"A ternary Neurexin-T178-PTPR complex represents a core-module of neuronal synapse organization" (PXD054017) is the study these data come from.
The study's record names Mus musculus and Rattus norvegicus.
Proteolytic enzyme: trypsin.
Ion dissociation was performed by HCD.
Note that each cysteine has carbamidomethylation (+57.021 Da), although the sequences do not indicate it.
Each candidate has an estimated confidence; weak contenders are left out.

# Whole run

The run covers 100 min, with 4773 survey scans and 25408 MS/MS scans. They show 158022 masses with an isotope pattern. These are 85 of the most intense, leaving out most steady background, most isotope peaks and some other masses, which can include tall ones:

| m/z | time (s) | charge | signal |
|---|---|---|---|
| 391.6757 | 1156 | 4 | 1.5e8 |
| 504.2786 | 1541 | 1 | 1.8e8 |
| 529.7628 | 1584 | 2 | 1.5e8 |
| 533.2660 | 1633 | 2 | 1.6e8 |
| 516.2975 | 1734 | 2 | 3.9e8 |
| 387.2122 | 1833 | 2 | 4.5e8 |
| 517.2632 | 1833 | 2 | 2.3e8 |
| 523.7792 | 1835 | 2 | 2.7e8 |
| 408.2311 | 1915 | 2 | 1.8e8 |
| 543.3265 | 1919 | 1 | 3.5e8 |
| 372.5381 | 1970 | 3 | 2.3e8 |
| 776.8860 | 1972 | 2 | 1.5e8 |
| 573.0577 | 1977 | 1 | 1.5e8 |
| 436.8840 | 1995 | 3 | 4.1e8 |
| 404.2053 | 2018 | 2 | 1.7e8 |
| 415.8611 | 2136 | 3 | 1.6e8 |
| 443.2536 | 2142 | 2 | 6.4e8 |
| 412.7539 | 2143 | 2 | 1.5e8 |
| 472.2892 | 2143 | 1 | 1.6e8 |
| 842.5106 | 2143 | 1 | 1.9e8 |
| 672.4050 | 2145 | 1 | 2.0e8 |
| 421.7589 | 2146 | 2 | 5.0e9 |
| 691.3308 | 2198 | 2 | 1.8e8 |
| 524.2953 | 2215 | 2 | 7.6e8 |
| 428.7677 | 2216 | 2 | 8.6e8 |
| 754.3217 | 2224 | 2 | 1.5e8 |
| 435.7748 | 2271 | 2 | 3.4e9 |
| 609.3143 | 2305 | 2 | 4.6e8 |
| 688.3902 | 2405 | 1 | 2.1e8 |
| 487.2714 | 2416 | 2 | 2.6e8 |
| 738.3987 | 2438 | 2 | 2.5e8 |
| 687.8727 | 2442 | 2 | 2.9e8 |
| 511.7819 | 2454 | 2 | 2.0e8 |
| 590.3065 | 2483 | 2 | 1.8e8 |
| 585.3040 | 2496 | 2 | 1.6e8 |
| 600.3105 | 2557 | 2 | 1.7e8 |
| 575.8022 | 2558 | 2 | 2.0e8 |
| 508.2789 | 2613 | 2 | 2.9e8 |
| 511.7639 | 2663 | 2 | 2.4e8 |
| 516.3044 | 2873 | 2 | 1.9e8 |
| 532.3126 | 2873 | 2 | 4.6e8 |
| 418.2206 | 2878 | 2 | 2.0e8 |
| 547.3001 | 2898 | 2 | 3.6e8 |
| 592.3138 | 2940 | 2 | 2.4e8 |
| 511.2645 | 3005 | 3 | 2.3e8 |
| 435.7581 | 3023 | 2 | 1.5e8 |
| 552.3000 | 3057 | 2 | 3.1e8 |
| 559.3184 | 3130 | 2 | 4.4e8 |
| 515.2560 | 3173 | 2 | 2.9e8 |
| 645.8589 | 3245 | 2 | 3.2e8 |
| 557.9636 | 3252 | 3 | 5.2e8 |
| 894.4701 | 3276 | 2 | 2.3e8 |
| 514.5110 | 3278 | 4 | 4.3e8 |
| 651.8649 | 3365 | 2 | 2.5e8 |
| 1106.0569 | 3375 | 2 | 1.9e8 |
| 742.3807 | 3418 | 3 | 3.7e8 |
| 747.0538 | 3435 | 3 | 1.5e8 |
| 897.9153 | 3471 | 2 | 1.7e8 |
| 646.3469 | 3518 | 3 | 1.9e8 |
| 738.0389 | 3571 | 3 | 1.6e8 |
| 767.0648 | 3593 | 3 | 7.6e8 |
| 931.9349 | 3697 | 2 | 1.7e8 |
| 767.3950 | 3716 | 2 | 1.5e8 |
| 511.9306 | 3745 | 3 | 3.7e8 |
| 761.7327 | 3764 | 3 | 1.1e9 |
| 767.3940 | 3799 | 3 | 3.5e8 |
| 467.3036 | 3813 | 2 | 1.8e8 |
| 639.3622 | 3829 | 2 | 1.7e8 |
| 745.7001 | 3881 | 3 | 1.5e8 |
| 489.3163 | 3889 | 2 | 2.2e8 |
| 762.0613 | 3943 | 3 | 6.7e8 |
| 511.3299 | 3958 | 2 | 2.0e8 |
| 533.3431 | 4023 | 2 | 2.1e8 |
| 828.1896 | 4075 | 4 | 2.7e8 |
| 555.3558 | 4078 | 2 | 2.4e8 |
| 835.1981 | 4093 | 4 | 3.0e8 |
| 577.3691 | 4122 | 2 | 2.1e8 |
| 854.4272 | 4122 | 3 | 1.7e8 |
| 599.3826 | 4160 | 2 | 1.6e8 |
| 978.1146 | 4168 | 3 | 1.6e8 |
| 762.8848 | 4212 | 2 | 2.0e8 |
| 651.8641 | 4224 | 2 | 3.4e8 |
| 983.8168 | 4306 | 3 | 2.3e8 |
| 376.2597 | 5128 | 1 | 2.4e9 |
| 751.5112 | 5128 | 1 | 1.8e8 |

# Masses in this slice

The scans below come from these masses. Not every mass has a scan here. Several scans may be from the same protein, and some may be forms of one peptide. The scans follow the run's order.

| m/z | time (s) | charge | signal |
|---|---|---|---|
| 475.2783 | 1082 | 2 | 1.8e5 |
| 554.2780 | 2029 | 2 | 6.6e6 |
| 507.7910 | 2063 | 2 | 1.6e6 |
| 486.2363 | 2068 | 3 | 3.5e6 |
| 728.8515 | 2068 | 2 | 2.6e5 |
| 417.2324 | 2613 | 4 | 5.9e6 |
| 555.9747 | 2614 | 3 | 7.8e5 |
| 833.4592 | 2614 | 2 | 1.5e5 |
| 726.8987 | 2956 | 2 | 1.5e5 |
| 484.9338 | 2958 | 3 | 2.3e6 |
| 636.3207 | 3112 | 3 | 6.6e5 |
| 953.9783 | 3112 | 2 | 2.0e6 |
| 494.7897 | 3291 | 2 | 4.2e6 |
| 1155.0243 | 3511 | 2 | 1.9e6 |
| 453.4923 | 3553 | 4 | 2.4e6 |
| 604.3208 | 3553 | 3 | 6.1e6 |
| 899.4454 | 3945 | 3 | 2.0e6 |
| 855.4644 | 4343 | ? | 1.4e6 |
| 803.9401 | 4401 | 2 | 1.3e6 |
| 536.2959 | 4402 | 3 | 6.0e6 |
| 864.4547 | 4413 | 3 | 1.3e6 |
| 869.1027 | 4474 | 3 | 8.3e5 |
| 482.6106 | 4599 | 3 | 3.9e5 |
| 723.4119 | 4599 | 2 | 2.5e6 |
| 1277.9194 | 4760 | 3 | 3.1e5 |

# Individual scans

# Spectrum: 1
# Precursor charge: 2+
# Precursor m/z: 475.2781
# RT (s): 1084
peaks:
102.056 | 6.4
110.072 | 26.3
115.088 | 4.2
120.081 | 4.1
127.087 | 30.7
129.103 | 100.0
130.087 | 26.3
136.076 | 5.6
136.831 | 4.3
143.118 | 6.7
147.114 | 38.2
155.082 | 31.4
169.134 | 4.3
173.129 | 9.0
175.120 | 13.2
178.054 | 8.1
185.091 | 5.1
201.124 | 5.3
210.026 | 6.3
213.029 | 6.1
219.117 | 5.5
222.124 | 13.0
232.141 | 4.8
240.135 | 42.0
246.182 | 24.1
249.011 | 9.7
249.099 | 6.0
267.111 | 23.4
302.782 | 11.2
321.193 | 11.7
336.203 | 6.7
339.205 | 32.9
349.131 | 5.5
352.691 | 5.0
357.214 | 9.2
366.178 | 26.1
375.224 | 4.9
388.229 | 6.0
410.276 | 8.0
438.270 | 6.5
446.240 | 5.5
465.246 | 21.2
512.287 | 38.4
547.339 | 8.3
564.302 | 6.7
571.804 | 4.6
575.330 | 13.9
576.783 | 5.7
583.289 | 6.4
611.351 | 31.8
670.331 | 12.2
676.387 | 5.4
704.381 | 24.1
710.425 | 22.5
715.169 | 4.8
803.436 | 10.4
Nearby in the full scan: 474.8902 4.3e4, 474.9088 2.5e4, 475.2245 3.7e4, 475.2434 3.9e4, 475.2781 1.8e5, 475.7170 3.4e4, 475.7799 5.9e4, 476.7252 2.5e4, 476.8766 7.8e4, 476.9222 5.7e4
Proposed sequence: [Gln->pyro-Glu]-QKVVHEVK
Est. probability: 99%
Next best: nothing close
Peak identities: imm. E 102.056 | imm. H 110.072 | y1-H2O 129.103 | y1-NH3 130.087 | y1 147.114 | b2-H2O 222.124 | b2 240.135 | y2 246.182 | int(HE-H2O) 249.099 | int(HE) 267.111 | b3-H2O 321.193 | int(VVH) 336.203 | b3 339.205 | b6++ 352.691 | y3-H2O 357.214 | int(VHE) 366.178 | y3 375.224 | a4 410.276 | b4 438.270 | int(VVHE) 465.246 | y4 512.287 | a5 547.339 | b5 575.330 | y5 611.351 | b6 704.381 | y6 710.425 | b7 803.436

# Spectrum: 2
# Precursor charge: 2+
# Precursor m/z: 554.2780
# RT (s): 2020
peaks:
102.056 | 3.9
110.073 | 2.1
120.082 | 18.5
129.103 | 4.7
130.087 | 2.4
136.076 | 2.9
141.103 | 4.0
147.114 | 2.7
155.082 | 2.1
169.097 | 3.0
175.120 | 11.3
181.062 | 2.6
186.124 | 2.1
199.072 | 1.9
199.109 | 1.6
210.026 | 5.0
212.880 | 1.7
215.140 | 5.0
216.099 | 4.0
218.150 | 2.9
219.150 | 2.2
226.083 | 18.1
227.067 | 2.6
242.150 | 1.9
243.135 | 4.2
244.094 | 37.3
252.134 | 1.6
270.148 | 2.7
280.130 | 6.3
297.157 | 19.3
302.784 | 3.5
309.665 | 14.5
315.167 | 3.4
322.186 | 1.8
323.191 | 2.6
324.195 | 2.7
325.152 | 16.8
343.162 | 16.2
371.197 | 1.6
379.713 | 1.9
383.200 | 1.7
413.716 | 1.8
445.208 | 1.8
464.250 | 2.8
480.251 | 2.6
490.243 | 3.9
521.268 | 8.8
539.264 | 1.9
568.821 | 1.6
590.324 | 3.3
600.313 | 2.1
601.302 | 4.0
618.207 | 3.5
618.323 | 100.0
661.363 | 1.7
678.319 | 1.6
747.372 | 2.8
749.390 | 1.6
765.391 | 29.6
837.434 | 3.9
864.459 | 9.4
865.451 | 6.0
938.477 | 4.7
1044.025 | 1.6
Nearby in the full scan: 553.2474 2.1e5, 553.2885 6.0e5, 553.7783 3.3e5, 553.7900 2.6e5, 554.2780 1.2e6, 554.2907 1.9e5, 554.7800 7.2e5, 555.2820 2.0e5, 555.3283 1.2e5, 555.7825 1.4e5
Proposed sequence: ENVFPGSTTR
Est. probability: 99%
Next best: nothing close
Peak identities: a1 102.056 | imm. F 120.082 | int(PG) 155.082 | y1 175.120 | a2 216.099 | b2-H2O 226.083 | b2-NH3 227.067 | b2 244.094 | y5-H2O++ 252.134 | y6++ 309.665 | a3 315.167 | b3-H2O 325.152 | b3 343.162 | y7++ 383.200 | y4 464.250 | y5 521.268 | y6-H2O 600.313 | y6-NH3 601.302 | y6 618.323 | y7 765.391 | y8 864.459

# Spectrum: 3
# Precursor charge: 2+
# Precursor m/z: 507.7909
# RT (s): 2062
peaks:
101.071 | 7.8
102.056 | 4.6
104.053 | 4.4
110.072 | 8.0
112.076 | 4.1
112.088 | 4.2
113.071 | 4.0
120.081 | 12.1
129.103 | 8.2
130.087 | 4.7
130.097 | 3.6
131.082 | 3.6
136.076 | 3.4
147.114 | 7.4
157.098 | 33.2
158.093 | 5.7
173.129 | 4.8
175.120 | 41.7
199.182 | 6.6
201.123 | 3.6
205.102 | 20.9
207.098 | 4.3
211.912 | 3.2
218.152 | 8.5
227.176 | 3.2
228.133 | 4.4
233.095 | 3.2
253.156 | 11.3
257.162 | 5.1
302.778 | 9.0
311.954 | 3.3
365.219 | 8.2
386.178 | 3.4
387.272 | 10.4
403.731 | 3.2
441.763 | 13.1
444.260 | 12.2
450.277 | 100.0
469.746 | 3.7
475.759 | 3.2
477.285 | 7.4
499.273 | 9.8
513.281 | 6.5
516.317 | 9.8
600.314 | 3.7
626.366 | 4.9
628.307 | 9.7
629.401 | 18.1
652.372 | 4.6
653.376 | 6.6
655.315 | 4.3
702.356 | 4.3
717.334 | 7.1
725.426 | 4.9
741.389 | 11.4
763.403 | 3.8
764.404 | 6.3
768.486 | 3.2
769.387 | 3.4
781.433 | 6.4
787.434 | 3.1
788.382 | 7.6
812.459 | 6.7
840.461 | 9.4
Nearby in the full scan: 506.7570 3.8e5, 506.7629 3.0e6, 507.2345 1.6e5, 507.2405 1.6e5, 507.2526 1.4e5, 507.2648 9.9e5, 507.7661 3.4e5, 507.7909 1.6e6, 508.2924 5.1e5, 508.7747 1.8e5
Proposed sequence: DNRIELVR
Est. probability: 99%
Next best: nothing close
Peak identities: imm. E 102.056 | imm. R-NH3 112.088 | y1-NH3 158.093 | y1 175.120 | y2-NH3 257.162 | b3 386.178 | y3 387.272 | y7-NH3++ 441.763 | y7++ 450.277 | p-NH3++ 499.273 | int(NRIE) 513.281 | y4 516.317 | a5 600.314 | b5 628.307 | y5 629.401 | b6 741.389 | y6-NH3 768.486 | b7 840.461

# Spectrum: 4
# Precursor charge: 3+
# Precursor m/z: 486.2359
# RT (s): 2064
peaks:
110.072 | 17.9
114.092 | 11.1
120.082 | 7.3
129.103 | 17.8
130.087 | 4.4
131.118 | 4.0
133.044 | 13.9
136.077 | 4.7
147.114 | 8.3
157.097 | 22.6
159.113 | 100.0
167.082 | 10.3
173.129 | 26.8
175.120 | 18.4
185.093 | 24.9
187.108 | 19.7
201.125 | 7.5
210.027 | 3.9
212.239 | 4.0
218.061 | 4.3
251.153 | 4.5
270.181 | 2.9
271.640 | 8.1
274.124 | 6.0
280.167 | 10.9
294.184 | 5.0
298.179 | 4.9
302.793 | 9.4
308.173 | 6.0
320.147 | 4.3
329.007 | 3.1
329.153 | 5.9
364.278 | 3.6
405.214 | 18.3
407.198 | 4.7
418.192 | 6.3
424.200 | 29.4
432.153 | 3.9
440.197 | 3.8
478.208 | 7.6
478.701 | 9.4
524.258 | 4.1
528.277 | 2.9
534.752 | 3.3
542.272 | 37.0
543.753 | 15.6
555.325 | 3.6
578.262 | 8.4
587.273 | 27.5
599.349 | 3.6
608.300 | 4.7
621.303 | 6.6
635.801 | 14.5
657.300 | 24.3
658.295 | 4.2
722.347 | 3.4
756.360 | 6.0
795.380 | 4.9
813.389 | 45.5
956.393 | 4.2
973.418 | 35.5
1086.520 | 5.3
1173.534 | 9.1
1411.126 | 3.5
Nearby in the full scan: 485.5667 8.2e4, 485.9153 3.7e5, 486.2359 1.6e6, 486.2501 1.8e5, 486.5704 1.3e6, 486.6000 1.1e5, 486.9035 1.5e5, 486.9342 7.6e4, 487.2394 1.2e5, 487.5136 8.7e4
Proposed sequence: SVPSLCGVDHTER
Est. probability: 99%
Next best: nothing close
Peak identities: imm. H 110.072 | int(GV-CO) 129.103 | imm. C(cam) 133.044 | int(GV) 157.097 | a2 159.113 | int(PS-H2O) 167.082 | int(SL-CO) 173.129 | y1 175.120 | int(PS) 185.093 | b2 187.108 | int(SL) 201.125 | int(CG) 218.061 | y4++ 271.640 | int(LC) 274.124 | int(PSL-H2O) 280.167 | int(PSL) 298.179 | y5-H2O++ 320.147 | y5++ 329.153 | y3 405.214 | y7++ 407.198 | y11+++ 424.200 | y8-H2O++ 478.208 | y8-NH3++ 478.701 | y4-H2O 524.258 | y9-H2O++ 534.752 | y4 542.272 | y9++ 543.753 | y10-H2O++ 578.262 | y10++ 587.273 | y11++ 635.801 | y5 657.300 | y6 756.360 | y7-H2O 795.380 | y7 813.389 | y8-NH3 956.393 | y8 973.418 | y9 1086.520 | y10 1173.534

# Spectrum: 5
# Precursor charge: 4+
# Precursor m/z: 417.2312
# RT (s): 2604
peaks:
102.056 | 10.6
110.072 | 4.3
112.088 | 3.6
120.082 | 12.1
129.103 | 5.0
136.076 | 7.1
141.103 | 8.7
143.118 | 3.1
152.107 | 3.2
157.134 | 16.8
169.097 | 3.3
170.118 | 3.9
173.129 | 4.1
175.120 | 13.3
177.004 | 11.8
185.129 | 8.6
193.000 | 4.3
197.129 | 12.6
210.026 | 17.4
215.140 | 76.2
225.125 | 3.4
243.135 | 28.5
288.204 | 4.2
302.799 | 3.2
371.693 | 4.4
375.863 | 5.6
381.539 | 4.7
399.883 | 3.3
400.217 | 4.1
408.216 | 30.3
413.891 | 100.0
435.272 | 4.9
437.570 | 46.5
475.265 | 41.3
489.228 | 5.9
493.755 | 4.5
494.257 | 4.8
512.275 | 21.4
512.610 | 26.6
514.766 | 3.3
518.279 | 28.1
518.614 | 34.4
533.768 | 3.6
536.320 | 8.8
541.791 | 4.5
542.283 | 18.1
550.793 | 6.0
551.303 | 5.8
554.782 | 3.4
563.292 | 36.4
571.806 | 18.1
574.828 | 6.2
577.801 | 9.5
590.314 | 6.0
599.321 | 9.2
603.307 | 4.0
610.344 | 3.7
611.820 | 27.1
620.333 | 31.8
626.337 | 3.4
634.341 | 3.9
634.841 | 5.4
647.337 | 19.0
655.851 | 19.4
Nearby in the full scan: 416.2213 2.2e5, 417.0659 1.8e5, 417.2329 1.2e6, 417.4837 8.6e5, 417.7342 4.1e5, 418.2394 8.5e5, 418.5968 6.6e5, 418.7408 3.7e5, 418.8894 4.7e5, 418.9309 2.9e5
Proposed sequence: LEIAPPFRPRPCGR
Est. probability: 99%
Next best: nothing close
Peak identities: imm. E 102.056 | imm. R-NH3 112.088 | imm. F 120.082 | int(AP-CO) 141.103 | int(IA-CO) 157.134 | int(AP) 169.097 | y1 175.120 | int(IA) 185.129 | a2 215.140 | b2-H2O 225.125 | b2 243.135 | y6++ 371.693 | y9+++ 381.539 | y10+++ 413.891 | y11+++ 437.570 | y12+++ 475.265 | y4 489.228 | y8-NH3++ 514.766 | y13+++ 518.279 | y13+++ iso1 518.614 | y9-NH3++ 563.292 | y9++ 571.806 | y10-NH3++ 611.820 | y10++ 620.333 | y11-NH3++ 647.337 | y11++ 655.851

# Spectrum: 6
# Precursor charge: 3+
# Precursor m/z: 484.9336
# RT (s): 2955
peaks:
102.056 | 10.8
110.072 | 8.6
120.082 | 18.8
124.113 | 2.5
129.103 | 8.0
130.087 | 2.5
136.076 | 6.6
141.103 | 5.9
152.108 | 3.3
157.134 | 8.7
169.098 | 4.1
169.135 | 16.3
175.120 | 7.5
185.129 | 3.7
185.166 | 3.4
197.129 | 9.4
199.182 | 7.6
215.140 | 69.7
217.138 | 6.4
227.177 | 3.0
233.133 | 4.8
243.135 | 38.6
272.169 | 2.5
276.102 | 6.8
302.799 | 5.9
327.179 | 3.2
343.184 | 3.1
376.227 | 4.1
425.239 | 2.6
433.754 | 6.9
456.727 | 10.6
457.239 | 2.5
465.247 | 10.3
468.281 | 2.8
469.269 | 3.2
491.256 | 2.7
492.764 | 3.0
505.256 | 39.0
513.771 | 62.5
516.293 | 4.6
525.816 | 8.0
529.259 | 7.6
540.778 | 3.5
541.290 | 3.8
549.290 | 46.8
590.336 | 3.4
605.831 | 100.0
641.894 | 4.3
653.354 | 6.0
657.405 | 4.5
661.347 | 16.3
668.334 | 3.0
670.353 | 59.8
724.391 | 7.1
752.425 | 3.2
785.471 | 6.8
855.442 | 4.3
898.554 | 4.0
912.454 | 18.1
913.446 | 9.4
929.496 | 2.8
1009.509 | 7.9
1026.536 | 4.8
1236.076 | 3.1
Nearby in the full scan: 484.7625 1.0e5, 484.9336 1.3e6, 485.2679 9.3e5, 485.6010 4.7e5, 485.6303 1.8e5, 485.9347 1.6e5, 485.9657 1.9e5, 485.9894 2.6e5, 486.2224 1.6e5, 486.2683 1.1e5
Against scan 5, the neutral mass is about 213.12 Da lighter. Recurring here: scan 5's b2. Moved by the same mass, divided by the ion's charge: that scan's y9++ to 465.247 (y7++ here), y10++ to 513.771 (y8++ here), y11++ to 549.290 (y9++ here).
Proposed sequence: LEIAPPFRPRPC
Est. probability: 99%
Next best: nothing close
Peak identities: imm. E 102.056 | imm. F 120.082 | int(AP-CO) 141.103 | int(IA-CO) 157.134 | int(AP) 169.098 | int(IA) 185.129 | a2 215.140 | b2 243.135 | y2 276.102 | y5++ 343.184 | y7-NH3++ 456.727 | y7++ 465.247 | y8-NH3++ 505.256 | y8++ 513.771 | y4 529.259 | y9-NH3++ 540.778 | y9++ 549.290 | y10++ 605.831 | y11-H2O++ 661.347 | y5-NH3 668.334 | y11++ 670.353 | y7-NH3 912.454 | y8-NH3 1009.509 | y8 1026.536

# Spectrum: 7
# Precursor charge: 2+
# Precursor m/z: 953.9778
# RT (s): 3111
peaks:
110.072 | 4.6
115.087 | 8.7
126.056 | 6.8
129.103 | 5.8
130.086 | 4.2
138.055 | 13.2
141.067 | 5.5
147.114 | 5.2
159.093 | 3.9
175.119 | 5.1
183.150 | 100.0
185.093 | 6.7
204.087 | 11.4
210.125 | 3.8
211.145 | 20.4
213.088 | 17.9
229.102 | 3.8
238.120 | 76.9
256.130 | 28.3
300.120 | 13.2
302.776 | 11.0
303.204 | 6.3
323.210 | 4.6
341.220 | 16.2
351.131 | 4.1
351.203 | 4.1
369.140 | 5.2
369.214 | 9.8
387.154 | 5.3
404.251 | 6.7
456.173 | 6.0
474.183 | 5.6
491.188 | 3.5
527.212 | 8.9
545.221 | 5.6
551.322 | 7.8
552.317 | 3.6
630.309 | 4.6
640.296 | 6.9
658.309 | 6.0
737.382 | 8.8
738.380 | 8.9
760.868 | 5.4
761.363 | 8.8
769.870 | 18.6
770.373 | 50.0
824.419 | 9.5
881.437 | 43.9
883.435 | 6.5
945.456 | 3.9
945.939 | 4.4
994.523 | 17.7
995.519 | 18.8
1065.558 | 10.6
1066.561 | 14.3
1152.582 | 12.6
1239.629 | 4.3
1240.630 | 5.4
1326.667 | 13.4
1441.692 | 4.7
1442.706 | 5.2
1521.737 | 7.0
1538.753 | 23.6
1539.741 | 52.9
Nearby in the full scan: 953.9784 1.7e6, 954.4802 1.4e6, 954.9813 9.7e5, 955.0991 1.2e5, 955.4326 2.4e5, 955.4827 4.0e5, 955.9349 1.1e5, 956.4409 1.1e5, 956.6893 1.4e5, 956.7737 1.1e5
Proposed sequence: GTPIPDSSSALGSGEFTGVK
Est. probability: 99%
Next best: nothing close
Peak identities: y1-H2O 129.103 | y1-NH3 130.086 | b2-H2O 141.067 | y1 147.114 | int(PI-CO) 183.150 | int(PD-CO) 185.093 | int(PI) 211.145 | int(PD) 213.088 | b3-H2O 238.120 | b3 256.130 | int(PDS) 300.120 | y3 303.204 | a4 341.220 | b4-H2O 351.203 | b4 369.214 | int(PDSS) 387.154 | y4 404.251 | int(PDSSS) 474.183 | int(PDSSSA) 545.221 | y5 551.322 | y7 737.382 | y16-H2O++ 760.868 | y16-NH3++ 761.363 | y16++ 769.870 | y8 824.419 | y9 881.437 | p-NH3++ 945.456 | y10 994.523 | y10 iso1 995.519 | y11 1065.558 | y12 1152.582 | y13 1239.629 | y13 iso1 1240.630 | y14 1326.667 | y15 1441.692 | y15 iso1 1442.706 | y16 1538.753

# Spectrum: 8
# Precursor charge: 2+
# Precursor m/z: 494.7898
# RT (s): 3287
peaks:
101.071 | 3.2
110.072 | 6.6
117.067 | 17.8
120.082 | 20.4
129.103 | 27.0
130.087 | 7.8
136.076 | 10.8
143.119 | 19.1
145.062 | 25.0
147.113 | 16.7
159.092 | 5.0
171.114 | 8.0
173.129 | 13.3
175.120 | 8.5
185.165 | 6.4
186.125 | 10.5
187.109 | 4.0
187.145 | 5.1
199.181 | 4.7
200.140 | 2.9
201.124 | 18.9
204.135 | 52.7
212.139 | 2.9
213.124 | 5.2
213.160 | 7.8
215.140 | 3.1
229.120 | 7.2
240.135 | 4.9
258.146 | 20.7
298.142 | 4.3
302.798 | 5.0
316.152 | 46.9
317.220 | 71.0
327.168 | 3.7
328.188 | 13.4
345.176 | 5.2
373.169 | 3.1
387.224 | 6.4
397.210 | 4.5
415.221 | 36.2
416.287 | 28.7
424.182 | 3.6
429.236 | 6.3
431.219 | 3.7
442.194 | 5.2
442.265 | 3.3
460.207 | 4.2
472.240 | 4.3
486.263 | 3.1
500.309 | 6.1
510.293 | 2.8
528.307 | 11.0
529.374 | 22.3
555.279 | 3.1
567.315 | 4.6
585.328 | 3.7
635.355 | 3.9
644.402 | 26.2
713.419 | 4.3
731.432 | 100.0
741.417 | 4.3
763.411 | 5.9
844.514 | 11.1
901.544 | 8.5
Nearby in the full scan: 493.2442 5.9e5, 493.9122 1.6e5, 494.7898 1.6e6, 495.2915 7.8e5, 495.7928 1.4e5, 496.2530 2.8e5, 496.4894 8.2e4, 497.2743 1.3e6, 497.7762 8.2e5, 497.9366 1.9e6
Proposed sequence: SGLSDIVLGK
Est. probability: 99%
Next best: nothing close
Peak identities: a2 117.067 | y1-H2O 129.103 | y1-NH3 130.087 | int(GL-CO) 143.119 | b2 145.062 | y1 147.113 | int(GL) 171.114 | int(LS-CO) 173.129 | int(IV-CO) 185.165 | y2-H2O 186.125 | y2-NH3 187.109 | int(LS) 201.124 | y2 204.135 | int(IV) 213.160 | int(DI) 229.120 | b3-H2O 240.135 | b3 258.146 | int(LSD-H2O) 298.142 | int(LSD) 316.152 | y3 317.220 | b4-H2O 327.168 | int(DIV) 328.188 | b4 345.176 | int(SDIV) 415.221 | y4 416.287 | int(LSDI) 429.236 | b5-H2O 442.194 | y9-H2O++ 442.265 | b5 460.207 | y5 529.374 | b6-H2O 555.279 | y6 644.402 | y7-H2O 713.419 | y7 731.432 | y8 844.514 | y9 901.544

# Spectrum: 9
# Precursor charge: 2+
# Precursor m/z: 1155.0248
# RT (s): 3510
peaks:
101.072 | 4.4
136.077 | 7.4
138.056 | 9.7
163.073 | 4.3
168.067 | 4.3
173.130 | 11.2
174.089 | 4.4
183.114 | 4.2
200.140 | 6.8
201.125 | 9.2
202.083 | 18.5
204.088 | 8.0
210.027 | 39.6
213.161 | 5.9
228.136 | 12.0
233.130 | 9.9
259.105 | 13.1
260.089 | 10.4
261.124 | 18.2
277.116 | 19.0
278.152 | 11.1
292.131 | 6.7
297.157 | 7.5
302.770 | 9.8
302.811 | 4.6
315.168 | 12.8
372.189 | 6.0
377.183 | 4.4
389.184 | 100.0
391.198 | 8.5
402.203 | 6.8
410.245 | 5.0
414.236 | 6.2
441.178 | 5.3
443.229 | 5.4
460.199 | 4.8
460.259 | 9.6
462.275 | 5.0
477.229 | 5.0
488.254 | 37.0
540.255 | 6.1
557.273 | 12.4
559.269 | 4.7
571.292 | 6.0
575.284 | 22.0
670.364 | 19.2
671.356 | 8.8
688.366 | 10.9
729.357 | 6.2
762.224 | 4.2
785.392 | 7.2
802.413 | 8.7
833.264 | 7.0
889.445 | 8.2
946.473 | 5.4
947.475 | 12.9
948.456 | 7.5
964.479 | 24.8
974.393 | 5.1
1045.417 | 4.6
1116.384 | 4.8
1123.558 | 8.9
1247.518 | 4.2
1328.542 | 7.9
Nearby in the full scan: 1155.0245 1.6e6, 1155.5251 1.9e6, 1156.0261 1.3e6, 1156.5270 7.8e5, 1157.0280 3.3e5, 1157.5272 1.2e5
Proposed sequence: no reliable match

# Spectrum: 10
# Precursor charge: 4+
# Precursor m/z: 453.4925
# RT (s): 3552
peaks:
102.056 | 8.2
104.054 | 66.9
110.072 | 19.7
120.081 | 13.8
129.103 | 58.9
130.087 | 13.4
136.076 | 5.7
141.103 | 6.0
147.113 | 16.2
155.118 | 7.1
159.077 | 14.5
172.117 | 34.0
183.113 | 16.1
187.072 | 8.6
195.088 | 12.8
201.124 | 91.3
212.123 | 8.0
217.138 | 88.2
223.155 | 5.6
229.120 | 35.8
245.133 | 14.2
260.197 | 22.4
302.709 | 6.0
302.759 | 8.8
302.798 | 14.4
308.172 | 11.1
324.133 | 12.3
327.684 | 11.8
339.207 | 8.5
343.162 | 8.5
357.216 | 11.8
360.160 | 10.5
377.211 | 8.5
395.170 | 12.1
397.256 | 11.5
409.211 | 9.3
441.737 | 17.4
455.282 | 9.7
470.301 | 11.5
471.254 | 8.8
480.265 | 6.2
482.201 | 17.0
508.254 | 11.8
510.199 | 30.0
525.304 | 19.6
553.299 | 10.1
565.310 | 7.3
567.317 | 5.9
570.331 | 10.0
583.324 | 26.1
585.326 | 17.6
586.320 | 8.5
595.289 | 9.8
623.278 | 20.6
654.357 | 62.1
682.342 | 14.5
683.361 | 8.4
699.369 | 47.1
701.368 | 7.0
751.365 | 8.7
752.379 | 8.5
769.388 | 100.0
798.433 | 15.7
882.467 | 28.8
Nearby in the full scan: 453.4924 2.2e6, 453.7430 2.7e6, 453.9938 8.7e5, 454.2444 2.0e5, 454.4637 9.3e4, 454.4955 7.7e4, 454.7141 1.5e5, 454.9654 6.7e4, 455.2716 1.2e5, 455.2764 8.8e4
Proposed sequence: DLKLDNVMLDAEGHIK
Est. probability: 99%
Next best: nothing close
Peak identities: imm. E 102.056 | imm. M 104.054 | imm. H 110.072 | y1-H2O 129.103 | y1-NH3 130.087 | y1 147.113 | int(DA-CO) 159.077 | int(DA) 187.072 | int(GH) 195.088 | a2 201.124 | int(ML-CO) 217.138 | b2 229.120 | int(ML) 245.133 | y2 260.197 | int(GHI) 308.172 | int(EGH) 324.133 | y6++ 327.684 | b3-H2O 339.207 | int(LDN) 343.162 | b3 357.216 | int(MLD) 360.160 | int(AEGH) 395.170 | y3 397.256 | y8++ 441.737 | b4 470.301 | int(KLDN) 471.254 | y5-H2O 565.310 | b5-H2O 567.317 | y5 583.324 | b5 585.326 | y6 654.357 | b6-NH3 682.342 | b6 699.369 | y7-H2O 751.365 | y7 769.388 | b7 798.433 | y8 882.467

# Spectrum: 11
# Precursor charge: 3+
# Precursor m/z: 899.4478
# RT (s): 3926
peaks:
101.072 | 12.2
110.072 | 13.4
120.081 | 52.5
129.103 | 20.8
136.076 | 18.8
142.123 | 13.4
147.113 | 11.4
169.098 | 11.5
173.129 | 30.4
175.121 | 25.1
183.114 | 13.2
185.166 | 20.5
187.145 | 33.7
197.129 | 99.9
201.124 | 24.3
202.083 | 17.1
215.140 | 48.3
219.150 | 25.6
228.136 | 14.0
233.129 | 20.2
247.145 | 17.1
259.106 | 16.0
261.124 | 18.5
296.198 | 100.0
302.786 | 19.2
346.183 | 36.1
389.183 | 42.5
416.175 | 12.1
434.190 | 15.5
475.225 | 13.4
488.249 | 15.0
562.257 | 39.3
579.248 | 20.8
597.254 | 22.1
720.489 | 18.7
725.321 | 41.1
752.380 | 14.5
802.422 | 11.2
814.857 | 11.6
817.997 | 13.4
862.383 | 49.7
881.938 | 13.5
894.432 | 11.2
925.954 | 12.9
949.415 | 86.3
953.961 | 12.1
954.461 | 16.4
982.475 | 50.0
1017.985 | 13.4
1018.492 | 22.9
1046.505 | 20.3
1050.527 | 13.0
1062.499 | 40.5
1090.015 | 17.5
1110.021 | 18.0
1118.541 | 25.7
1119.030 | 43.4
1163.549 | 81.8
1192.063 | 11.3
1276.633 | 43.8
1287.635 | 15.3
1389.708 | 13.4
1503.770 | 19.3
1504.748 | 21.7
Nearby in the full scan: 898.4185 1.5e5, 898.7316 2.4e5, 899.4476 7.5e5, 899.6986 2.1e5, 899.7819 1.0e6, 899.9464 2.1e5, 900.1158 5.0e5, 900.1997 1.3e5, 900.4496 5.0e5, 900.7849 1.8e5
Proposed sequence: ITVFGSGAGGSCVNLLTLSHYSEGNR
Est. probability: 99%
Next best: nothing close
Peak identities: imm. H 110.072 | imm. F 120.081 | imm. Y 136.076 | int(TV-CO) 173.129 | y1 175.121 | int(TV-H2O) 183.114 | a2 187.145 | b2-H2O 197.129 | int(TV) 201.124 | int(GSG) 202.083 | b2 215.140 | int(VF-CO) 219.150 | int(NL) 228.136 | int(VF) 247.145 | b3-H2O 296.198 | y3 346.183 | y4 475.225 | y5 562.257 | y6 725.321 | y13++ 752.380 | y7 862.383 | y15++ 881.938 | y8 949.415 | y17++ 953.961 | y17++ iso1 954.461 | y18++ 982.475 | y19++ 1017.985 | y19++ iso1 1018.492 | y20++ 1046.505 | y9 1062.499 | y21++ 1090.015 | y22-NH3++ 1110.021 | y22++ 1118.541 | y10 1163.549 | y23++ 1192.063 | y11 1276.633 | y12 1389.708 | y13 1503.770

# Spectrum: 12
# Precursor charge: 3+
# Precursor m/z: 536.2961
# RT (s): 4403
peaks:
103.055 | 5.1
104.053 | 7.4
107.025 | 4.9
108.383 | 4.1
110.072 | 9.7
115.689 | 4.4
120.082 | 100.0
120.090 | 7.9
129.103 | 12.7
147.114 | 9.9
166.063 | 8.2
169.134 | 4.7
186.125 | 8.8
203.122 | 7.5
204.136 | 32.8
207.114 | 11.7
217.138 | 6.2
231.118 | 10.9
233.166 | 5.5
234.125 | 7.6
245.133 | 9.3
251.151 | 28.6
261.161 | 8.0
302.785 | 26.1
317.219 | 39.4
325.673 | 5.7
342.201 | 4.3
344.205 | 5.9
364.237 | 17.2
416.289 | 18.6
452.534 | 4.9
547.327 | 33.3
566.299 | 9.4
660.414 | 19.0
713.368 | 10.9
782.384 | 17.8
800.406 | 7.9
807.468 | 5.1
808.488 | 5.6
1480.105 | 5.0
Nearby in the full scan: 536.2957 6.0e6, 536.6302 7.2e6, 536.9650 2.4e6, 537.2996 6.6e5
Proposed sequence: LHISDFSFLMVLGK
Est. probability: 99%
Next best: nothing close
Peak identities: imm. M 104.053 | imm. H 110.072 | imm. F 120.082 | y1-H2O 129.103 | y1 147.114 | y2-H2O 186.125 | int(MV-CO) 203.122 | y2 204.136 | int(LM-CO) 217.138 | int(MV) 231.118 | int(FL-CO) 233.166 | int(LM) 245.133 | b2 251.151 | int(FL) 261.161 | y3 317.219 | int(LMV) 344.205 | b3 364.237 | y4 416.289 | y5 547.327 | b5 566.299 | y6 660.414 | b6 713.368 | b7-H2O 782.384 | b7 800.406

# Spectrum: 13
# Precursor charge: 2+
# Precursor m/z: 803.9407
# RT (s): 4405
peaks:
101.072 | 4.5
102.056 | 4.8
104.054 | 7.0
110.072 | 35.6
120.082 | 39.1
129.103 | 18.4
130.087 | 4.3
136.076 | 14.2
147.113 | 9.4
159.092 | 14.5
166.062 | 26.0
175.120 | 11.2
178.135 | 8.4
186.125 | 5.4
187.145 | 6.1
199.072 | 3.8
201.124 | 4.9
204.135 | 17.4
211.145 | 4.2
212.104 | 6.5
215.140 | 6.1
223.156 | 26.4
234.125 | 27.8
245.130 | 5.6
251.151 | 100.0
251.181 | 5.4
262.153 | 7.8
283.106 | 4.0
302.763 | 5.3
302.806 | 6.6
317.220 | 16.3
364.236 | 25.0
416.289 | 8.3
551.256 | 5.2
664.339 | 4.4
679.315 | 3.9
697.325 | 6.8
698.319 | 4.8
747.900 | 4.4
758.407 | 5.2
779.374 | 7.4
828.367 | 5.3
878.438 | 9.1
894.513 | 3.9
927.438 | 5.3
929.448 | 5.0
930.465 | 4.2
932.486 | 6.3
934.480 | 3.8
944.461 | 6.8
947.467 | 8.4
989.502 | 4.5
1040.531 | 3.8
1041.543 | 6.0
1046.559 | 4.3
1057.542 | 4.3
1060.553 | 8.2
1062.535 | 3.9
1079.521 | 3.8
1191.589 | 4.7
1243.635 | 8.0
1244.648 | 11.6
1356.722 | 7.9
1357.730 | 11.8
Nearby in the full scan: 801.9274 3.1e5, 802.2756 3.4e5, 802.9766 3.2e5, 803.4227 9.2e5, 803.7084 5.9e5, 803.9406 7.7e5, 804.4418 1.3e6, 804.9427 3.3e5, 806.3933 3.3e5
The same neutral mass as scan 12, in a different charge state and at about the same time. Recurring here: that scan's b2, b3, y1, y2, y3 and y4.
Proposed sequence: LHISDFSFLMVLGK
Est. probability: 99%
Next best: nothing close
Peak identities: imm. M 104.054 | imm. H 110.072 | imm. F 120.082 | y1-H2O 129.103 | y1-NH3 130.087 | y1 147.113 | y2-H2O 186.125 | int(IS) 201.124 | y2 204.135 | a2 223.156 | b2 251.151 | y3 317.220 | b3 364.236 | y4 416.289 | y8 894.513 | b8-H2O 929.448 | b8 947.467 | b9 1060.553 | b10 1191.589 | y11 1243.635 | y11 iso1 1244.648 | y12 1356.722 | y12 iso1 1357.730

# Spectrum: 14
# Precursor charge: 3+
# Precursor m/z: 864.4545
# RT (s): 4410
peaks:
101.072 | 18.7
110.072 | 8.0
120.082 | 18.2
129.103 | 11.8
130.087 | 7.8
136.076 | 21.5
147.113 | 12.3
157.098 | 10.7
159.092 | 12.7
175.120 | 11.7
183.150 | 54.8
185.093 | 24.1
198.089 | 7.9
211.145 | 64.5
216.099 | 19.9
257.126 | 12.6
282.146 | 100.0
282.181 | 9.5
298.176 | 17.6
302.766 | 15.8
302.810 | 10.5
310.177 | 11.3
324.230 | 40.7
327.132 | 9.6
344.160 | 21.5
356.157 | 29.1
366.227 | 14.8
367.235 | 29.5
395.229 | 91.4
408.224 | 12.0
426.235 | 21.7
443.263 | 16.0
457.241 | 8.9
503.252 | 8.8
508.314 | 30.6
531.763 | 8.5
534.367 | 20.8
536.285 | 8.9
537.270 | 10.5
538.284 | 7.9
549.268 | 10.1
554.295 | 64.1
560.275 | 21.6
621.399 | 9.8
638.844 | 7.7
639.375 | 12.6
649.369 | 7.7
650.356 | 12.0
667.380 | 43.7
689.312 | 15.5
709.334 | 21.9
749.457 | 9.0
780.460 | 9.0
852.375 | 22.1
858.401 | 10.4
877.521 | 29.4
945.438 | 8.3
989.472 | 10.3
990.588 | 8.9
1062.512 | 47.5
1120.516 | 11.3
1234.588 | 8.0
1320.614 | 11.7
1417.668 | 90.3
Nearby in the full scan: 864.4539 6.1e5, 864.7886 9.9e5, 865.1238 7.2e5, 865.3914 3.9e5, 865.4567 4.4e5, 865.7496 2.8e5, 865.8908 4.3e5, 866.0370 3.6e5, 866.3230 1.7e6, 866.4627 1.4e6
Proposed sequence: [Acetyl]-AAPLLPLSQQIPSGNPLYESYYK
Est. probability: 99%
Next best: nothing close
Peak identities: imm. Q 101.072 | y1-H2O 129.103 | y1-NH3 130.087 | imm. Y 136.076 | y1 147.113 | a2 157.098 | b2 185.093 | b3 282.146 | int(APL) 282.181 | int(PLS) 298.176 | y2 310.177 | int(PLL) 324.230 | int(SQQ) 344.160 | int(PSGN) 356.157 | a4 367.235 | b4 395.229 | int(PLSQ) 426.235 | int(LSQQ) 457.241 | int(PLYE) 503.252 | b5 508.314 | y8++ 531.763 | int(PLLPL) 534.367 | int(PLSQQ) 554.295 | y4 560.275 | int(PLLPLS) 621.399 | int(PLSQQI) 667.380 | y5 689.312 | y12++ 709.334 | y6 852.375 | y8 1062.512 | y11 1320.614 | y12 1417.668

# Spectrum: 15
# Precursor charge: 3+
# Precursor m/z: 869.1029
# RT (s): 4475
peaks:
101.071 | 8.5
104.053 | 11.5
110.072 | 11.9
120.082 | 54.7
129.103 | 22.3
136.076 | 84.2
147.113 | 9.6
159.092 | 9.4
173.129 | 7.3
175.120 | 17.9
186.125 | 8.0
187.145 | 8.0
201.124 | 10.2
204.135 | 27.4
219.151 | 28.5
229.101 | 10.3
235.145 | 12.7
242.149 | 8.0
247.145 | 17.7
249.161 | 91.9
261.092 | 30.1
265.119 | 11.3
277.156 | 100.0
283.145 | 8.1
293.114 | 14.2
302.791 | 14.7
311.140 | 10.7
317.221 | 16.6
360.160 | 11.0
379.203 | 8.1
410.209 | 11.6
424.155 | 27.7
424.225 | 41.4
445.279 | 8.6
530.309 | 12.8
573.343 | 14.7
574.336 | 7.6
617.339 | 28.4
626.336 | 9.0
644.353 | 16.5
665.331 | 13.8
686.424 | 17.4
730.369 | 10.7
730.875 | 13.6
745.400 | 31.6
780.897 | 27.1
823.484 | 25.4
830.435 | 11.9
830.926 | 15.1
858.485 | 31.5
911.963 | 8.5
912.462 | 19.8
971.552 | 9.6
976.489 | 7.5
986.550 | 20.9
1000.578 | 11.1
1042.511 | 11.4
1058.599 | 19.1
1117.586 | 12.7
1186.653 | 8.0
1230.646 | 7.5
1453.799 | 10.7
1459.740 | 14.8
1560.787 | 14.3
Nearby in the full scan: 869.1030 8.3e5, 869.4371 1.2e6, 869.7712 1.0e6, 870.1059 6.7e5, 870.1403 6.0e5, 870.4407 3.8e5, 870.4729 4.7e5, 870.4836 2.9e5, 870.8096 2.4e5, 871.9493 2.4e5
Proposed sequence: LYFVMEYVTGGDLMYHIQQLGK
Est. probability: 99%
Next best: nothing close
Peak identities: imm. Q 101.071 | imm. M 104.053 | imm. H 110.072 | imm. F 120.082 | y1-H2O 129.103 | imm. Y 136.076 | y1 147.113 | int(VT-CO) 173.129 | y2-H2O 186.125 | int(VT) 201.124 | y2 204.135 | int(FV-CO) 219.151 | int(IQ) 242.149 | int(FV) 247.145 | a2 249.161 | int(ME) 261.092 | int(EY-CO) 265.119 | b2 277.156 | int(YF-CO) 283.145 | int(EY) 293.114 | int(YF) 311.140 | y3 317.221 | int(VME) 360.160 | int(YFV) 410.209 | int(MEY) 424.155 | b3 424.225 | y4 445.279 | y5 573.343 | y6 686.424 | y13++ 730.369 | y13++ iso1 730.875 | y14++ 780.897 | y7 823.484 | y15++ 830.435 | y16++ 911.963 | y17++ 976.489 | y8 986.550 | y9 1117.586 | y13 1459.740 | y14 1560.787

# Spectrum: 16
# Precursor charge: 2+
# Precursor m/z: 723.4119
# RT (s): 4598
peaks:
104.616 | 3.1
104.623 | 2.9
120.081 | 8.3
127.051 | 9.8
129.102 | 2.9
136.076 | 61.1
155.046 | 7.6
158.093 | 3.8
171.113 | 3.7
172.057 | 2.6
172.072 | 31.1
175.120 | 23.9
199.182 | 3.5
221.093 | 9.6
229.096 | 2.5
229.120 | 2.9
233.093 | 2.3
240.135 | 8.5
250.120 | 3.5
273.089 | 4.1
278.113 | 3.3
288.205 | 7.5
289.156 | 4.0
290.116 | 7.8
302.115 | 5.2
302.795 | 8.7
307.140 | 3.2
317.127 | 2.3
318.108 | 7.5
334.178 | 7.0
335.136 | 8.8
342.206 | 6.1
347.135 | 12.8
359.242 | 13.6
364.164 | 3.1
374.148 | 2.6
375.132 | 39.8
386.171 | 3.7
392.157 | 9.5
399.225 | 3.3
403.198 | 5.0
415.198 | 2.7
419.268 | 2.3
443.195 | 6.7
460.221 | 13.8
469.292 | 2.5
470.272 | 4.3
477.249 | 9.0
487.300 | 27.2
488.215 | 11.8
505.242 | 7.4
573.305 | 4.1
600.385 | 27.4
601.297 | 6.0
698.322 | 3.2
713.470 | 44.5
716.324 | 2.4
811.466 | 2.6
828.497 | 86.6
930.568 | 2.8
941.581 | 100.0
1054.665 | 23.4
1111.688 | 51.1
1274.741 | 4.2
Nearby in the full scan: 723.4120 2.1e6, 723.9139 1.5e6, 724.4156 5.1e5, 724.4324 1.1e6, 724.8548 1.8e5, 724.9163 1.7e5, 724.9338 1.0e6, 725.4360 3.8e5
Proposed sequence: GNYGLLDLIQALR
Est. probability: 99%
Next best: nothing close
Peak identities: imm. Y 136.076 | b2-NH3 155.046 | y1-NH3 158.093 | int(GL) 171.113 | b2 172.072 | y1 175.120 | int(YG) 221.093 | int(LD) 229.120 | int(NY-CO) 250.120 | int(NY) 278.113 | y2 288.205 | a3 307.140 | b3-H2O 317.127 | b3-NH3 318.108 | int(YGL) 334.178 | b3 335.136 | int(LLD) 342.206 | y3 359.242 | a4 364.164 | b4-H2O 374.148 | b4-NH3 375.132 | b4 392.157 | int(GLLD) 399.225 | y4-H2O 469.292 | y4-NH3 470.272 | a5 477.249 | y4 487.300 | b5-NH3 488.215 | b5 505.242 | y5 600.385 | b6-NH3 601.297 | y6 713.470 | b7-NH3 716.324 | y7-NH3 811.466 | y7 828.497 | y8 941.581 | y9 1054.665 | y10 1111.688 | y11 1274.741

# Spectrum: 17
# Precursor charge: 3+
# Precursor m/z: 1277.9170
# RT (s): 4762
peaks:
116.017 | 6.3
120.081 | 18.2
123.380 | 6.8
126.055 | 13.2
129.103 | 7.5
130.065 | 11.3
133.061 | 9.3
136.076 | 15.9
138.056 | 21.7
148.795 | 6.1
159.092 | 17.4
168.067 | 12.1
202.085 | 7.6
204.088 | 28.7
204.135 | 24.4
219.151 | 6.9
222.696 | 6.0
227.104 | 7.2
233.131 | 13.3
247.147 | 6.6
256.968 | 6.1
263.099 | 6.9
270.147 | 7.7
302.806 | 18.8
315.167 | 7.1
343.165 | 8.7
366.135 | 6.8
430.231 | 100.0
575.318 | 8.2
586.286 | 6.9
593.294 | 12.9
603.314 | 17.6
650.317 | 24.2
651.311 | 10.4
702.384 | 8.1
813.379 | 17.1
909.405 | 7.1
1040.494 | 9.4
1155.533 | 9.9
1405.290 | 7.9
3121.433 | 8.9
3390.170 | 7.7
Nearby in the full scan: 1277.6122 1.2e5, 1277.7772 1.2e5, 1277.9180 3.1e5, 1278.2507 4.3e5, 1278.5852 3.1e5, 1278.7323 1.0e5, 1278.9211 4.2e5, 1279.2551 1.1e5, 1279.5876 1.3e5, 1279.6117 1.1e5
Proposed sequence: FVENIVDSDDGVSASDFDFAVSNFVDNLYGYPEGK
Est. probability: 90%
Next best: nothing close
Peak identities: imm. F 120.081 | y1-H2O 129.103 | imm. Y 136.076 | int(SN) 202.085 | y2 204.135 | a2 219.151 | int(PE) 227.104 | b2 247.147 | y3-H2O 315.167 | y4 430.231 | a5 575.318 | b5-NH3 586.286 | y5 593.294 | b5 603.314 | y6 650.317 | b6 702.384 | y7 813.379 | y10 1155.533

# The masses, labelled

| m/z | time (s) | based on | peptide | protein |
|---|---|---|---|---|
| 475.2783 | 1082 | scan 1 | [Gln->pyro-Glu]-QKVVHEVK | Prkcg |
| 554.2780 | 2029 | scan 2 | ENVFPGSTTR | Prkcg |
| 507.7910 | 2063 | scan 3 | DNRIELVR | Cadm2 |
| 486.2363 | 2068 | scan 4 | SVPSLCGVDHTER | Prkcg |
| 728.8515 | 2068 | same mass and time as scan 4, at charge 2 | SVPSLCGVDHTER | Prkcg |
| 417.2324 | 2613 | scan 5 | LEIAPPFRPRPCGR | Prkcg |
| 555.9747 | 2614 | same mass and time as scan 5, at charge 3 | LEIAPPFRPRPCGR | Prkcg |
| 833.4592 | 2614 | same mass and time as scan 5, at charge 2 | LEIAPPFRPRPCGR | Prkcg |
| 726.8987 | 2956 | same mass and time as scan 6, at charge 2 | LEIAPPFRPRPC | Prkcg |
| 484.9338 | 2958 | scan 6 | LEIAPPFRPRPC | Prkcg |
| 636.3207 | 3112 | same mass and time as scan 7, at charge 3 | GTPIPDSSSALGSGEFTGVK | Eps15l1 |
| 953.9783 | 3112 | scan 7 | GTPIPDSSSALGSGEFTGVK | Eps15l1 |
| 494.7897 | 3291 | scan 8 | SGLSDIVLGK | Eps15l1 |
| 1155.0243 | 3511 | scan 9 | unknown | - |
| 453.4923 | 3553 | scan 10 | DLKLDNVMLDAEGHIK | Prkcg |
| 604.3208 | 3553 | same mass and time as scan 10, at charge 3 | DLKLDNVMLDAEGHIK | Prkcg |
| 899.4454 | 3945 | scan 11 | ITVFGSGAGGSCVNLLTLSHYSEGNR | Nlgn1 |
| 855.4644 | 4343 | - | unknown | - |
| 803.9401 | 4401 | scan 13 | LHISDFSFLMVLGK | Prkcg |
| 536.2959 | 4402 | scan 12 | LHISDFSFLMVLGK | Prkcg |
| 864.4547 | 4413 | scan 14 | [Acetyl]-AAPLLPLSQQIPSGNPLYESYYK | Eps15l1 |
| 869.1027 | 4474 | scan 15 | LYFVMEYVTGGDLMYHIQQLGK | Prkcg |
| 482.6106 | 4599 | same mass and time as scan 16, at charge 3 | GNYGLLDLIQALR | Nlgn1 |
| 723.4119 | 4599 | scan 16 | GNYGLLDLIQALR | Nlgn1 |
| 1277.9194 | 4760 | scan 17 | FVENIVDSDDGVSASDFDFAVSNFVDNLYGYPEGK | Nlgn1 |

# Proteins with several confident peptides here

- Scans 1, 2, 4, 5, 6, 10, 12, 13 and 15: 8 peptides of Protein kinase C gamma type (Prkcg, P63318, Mus musculus). These scans cover residues 27-34, 145-157, 346-359, 430-451, 480-495, 504-513 and 625-638 of its 697 residues.
- Scans 7, 8 and 14: 3 peptides of Epidermal growth factor receptor substrate 15-like 1 (Eps15l1, A0A8I6A726, Rattus norvegicus). These scans cover residues 2-24, 46-55 and 365-384 of its 925 residues.
- Scans 11, 16 and 17: 3 peptides of Neuroligin-1 (Nlgn1, Q99K10, Mus musculus). These scans cover residues 247-259, 275-300 and 415-449 of its 843 residues.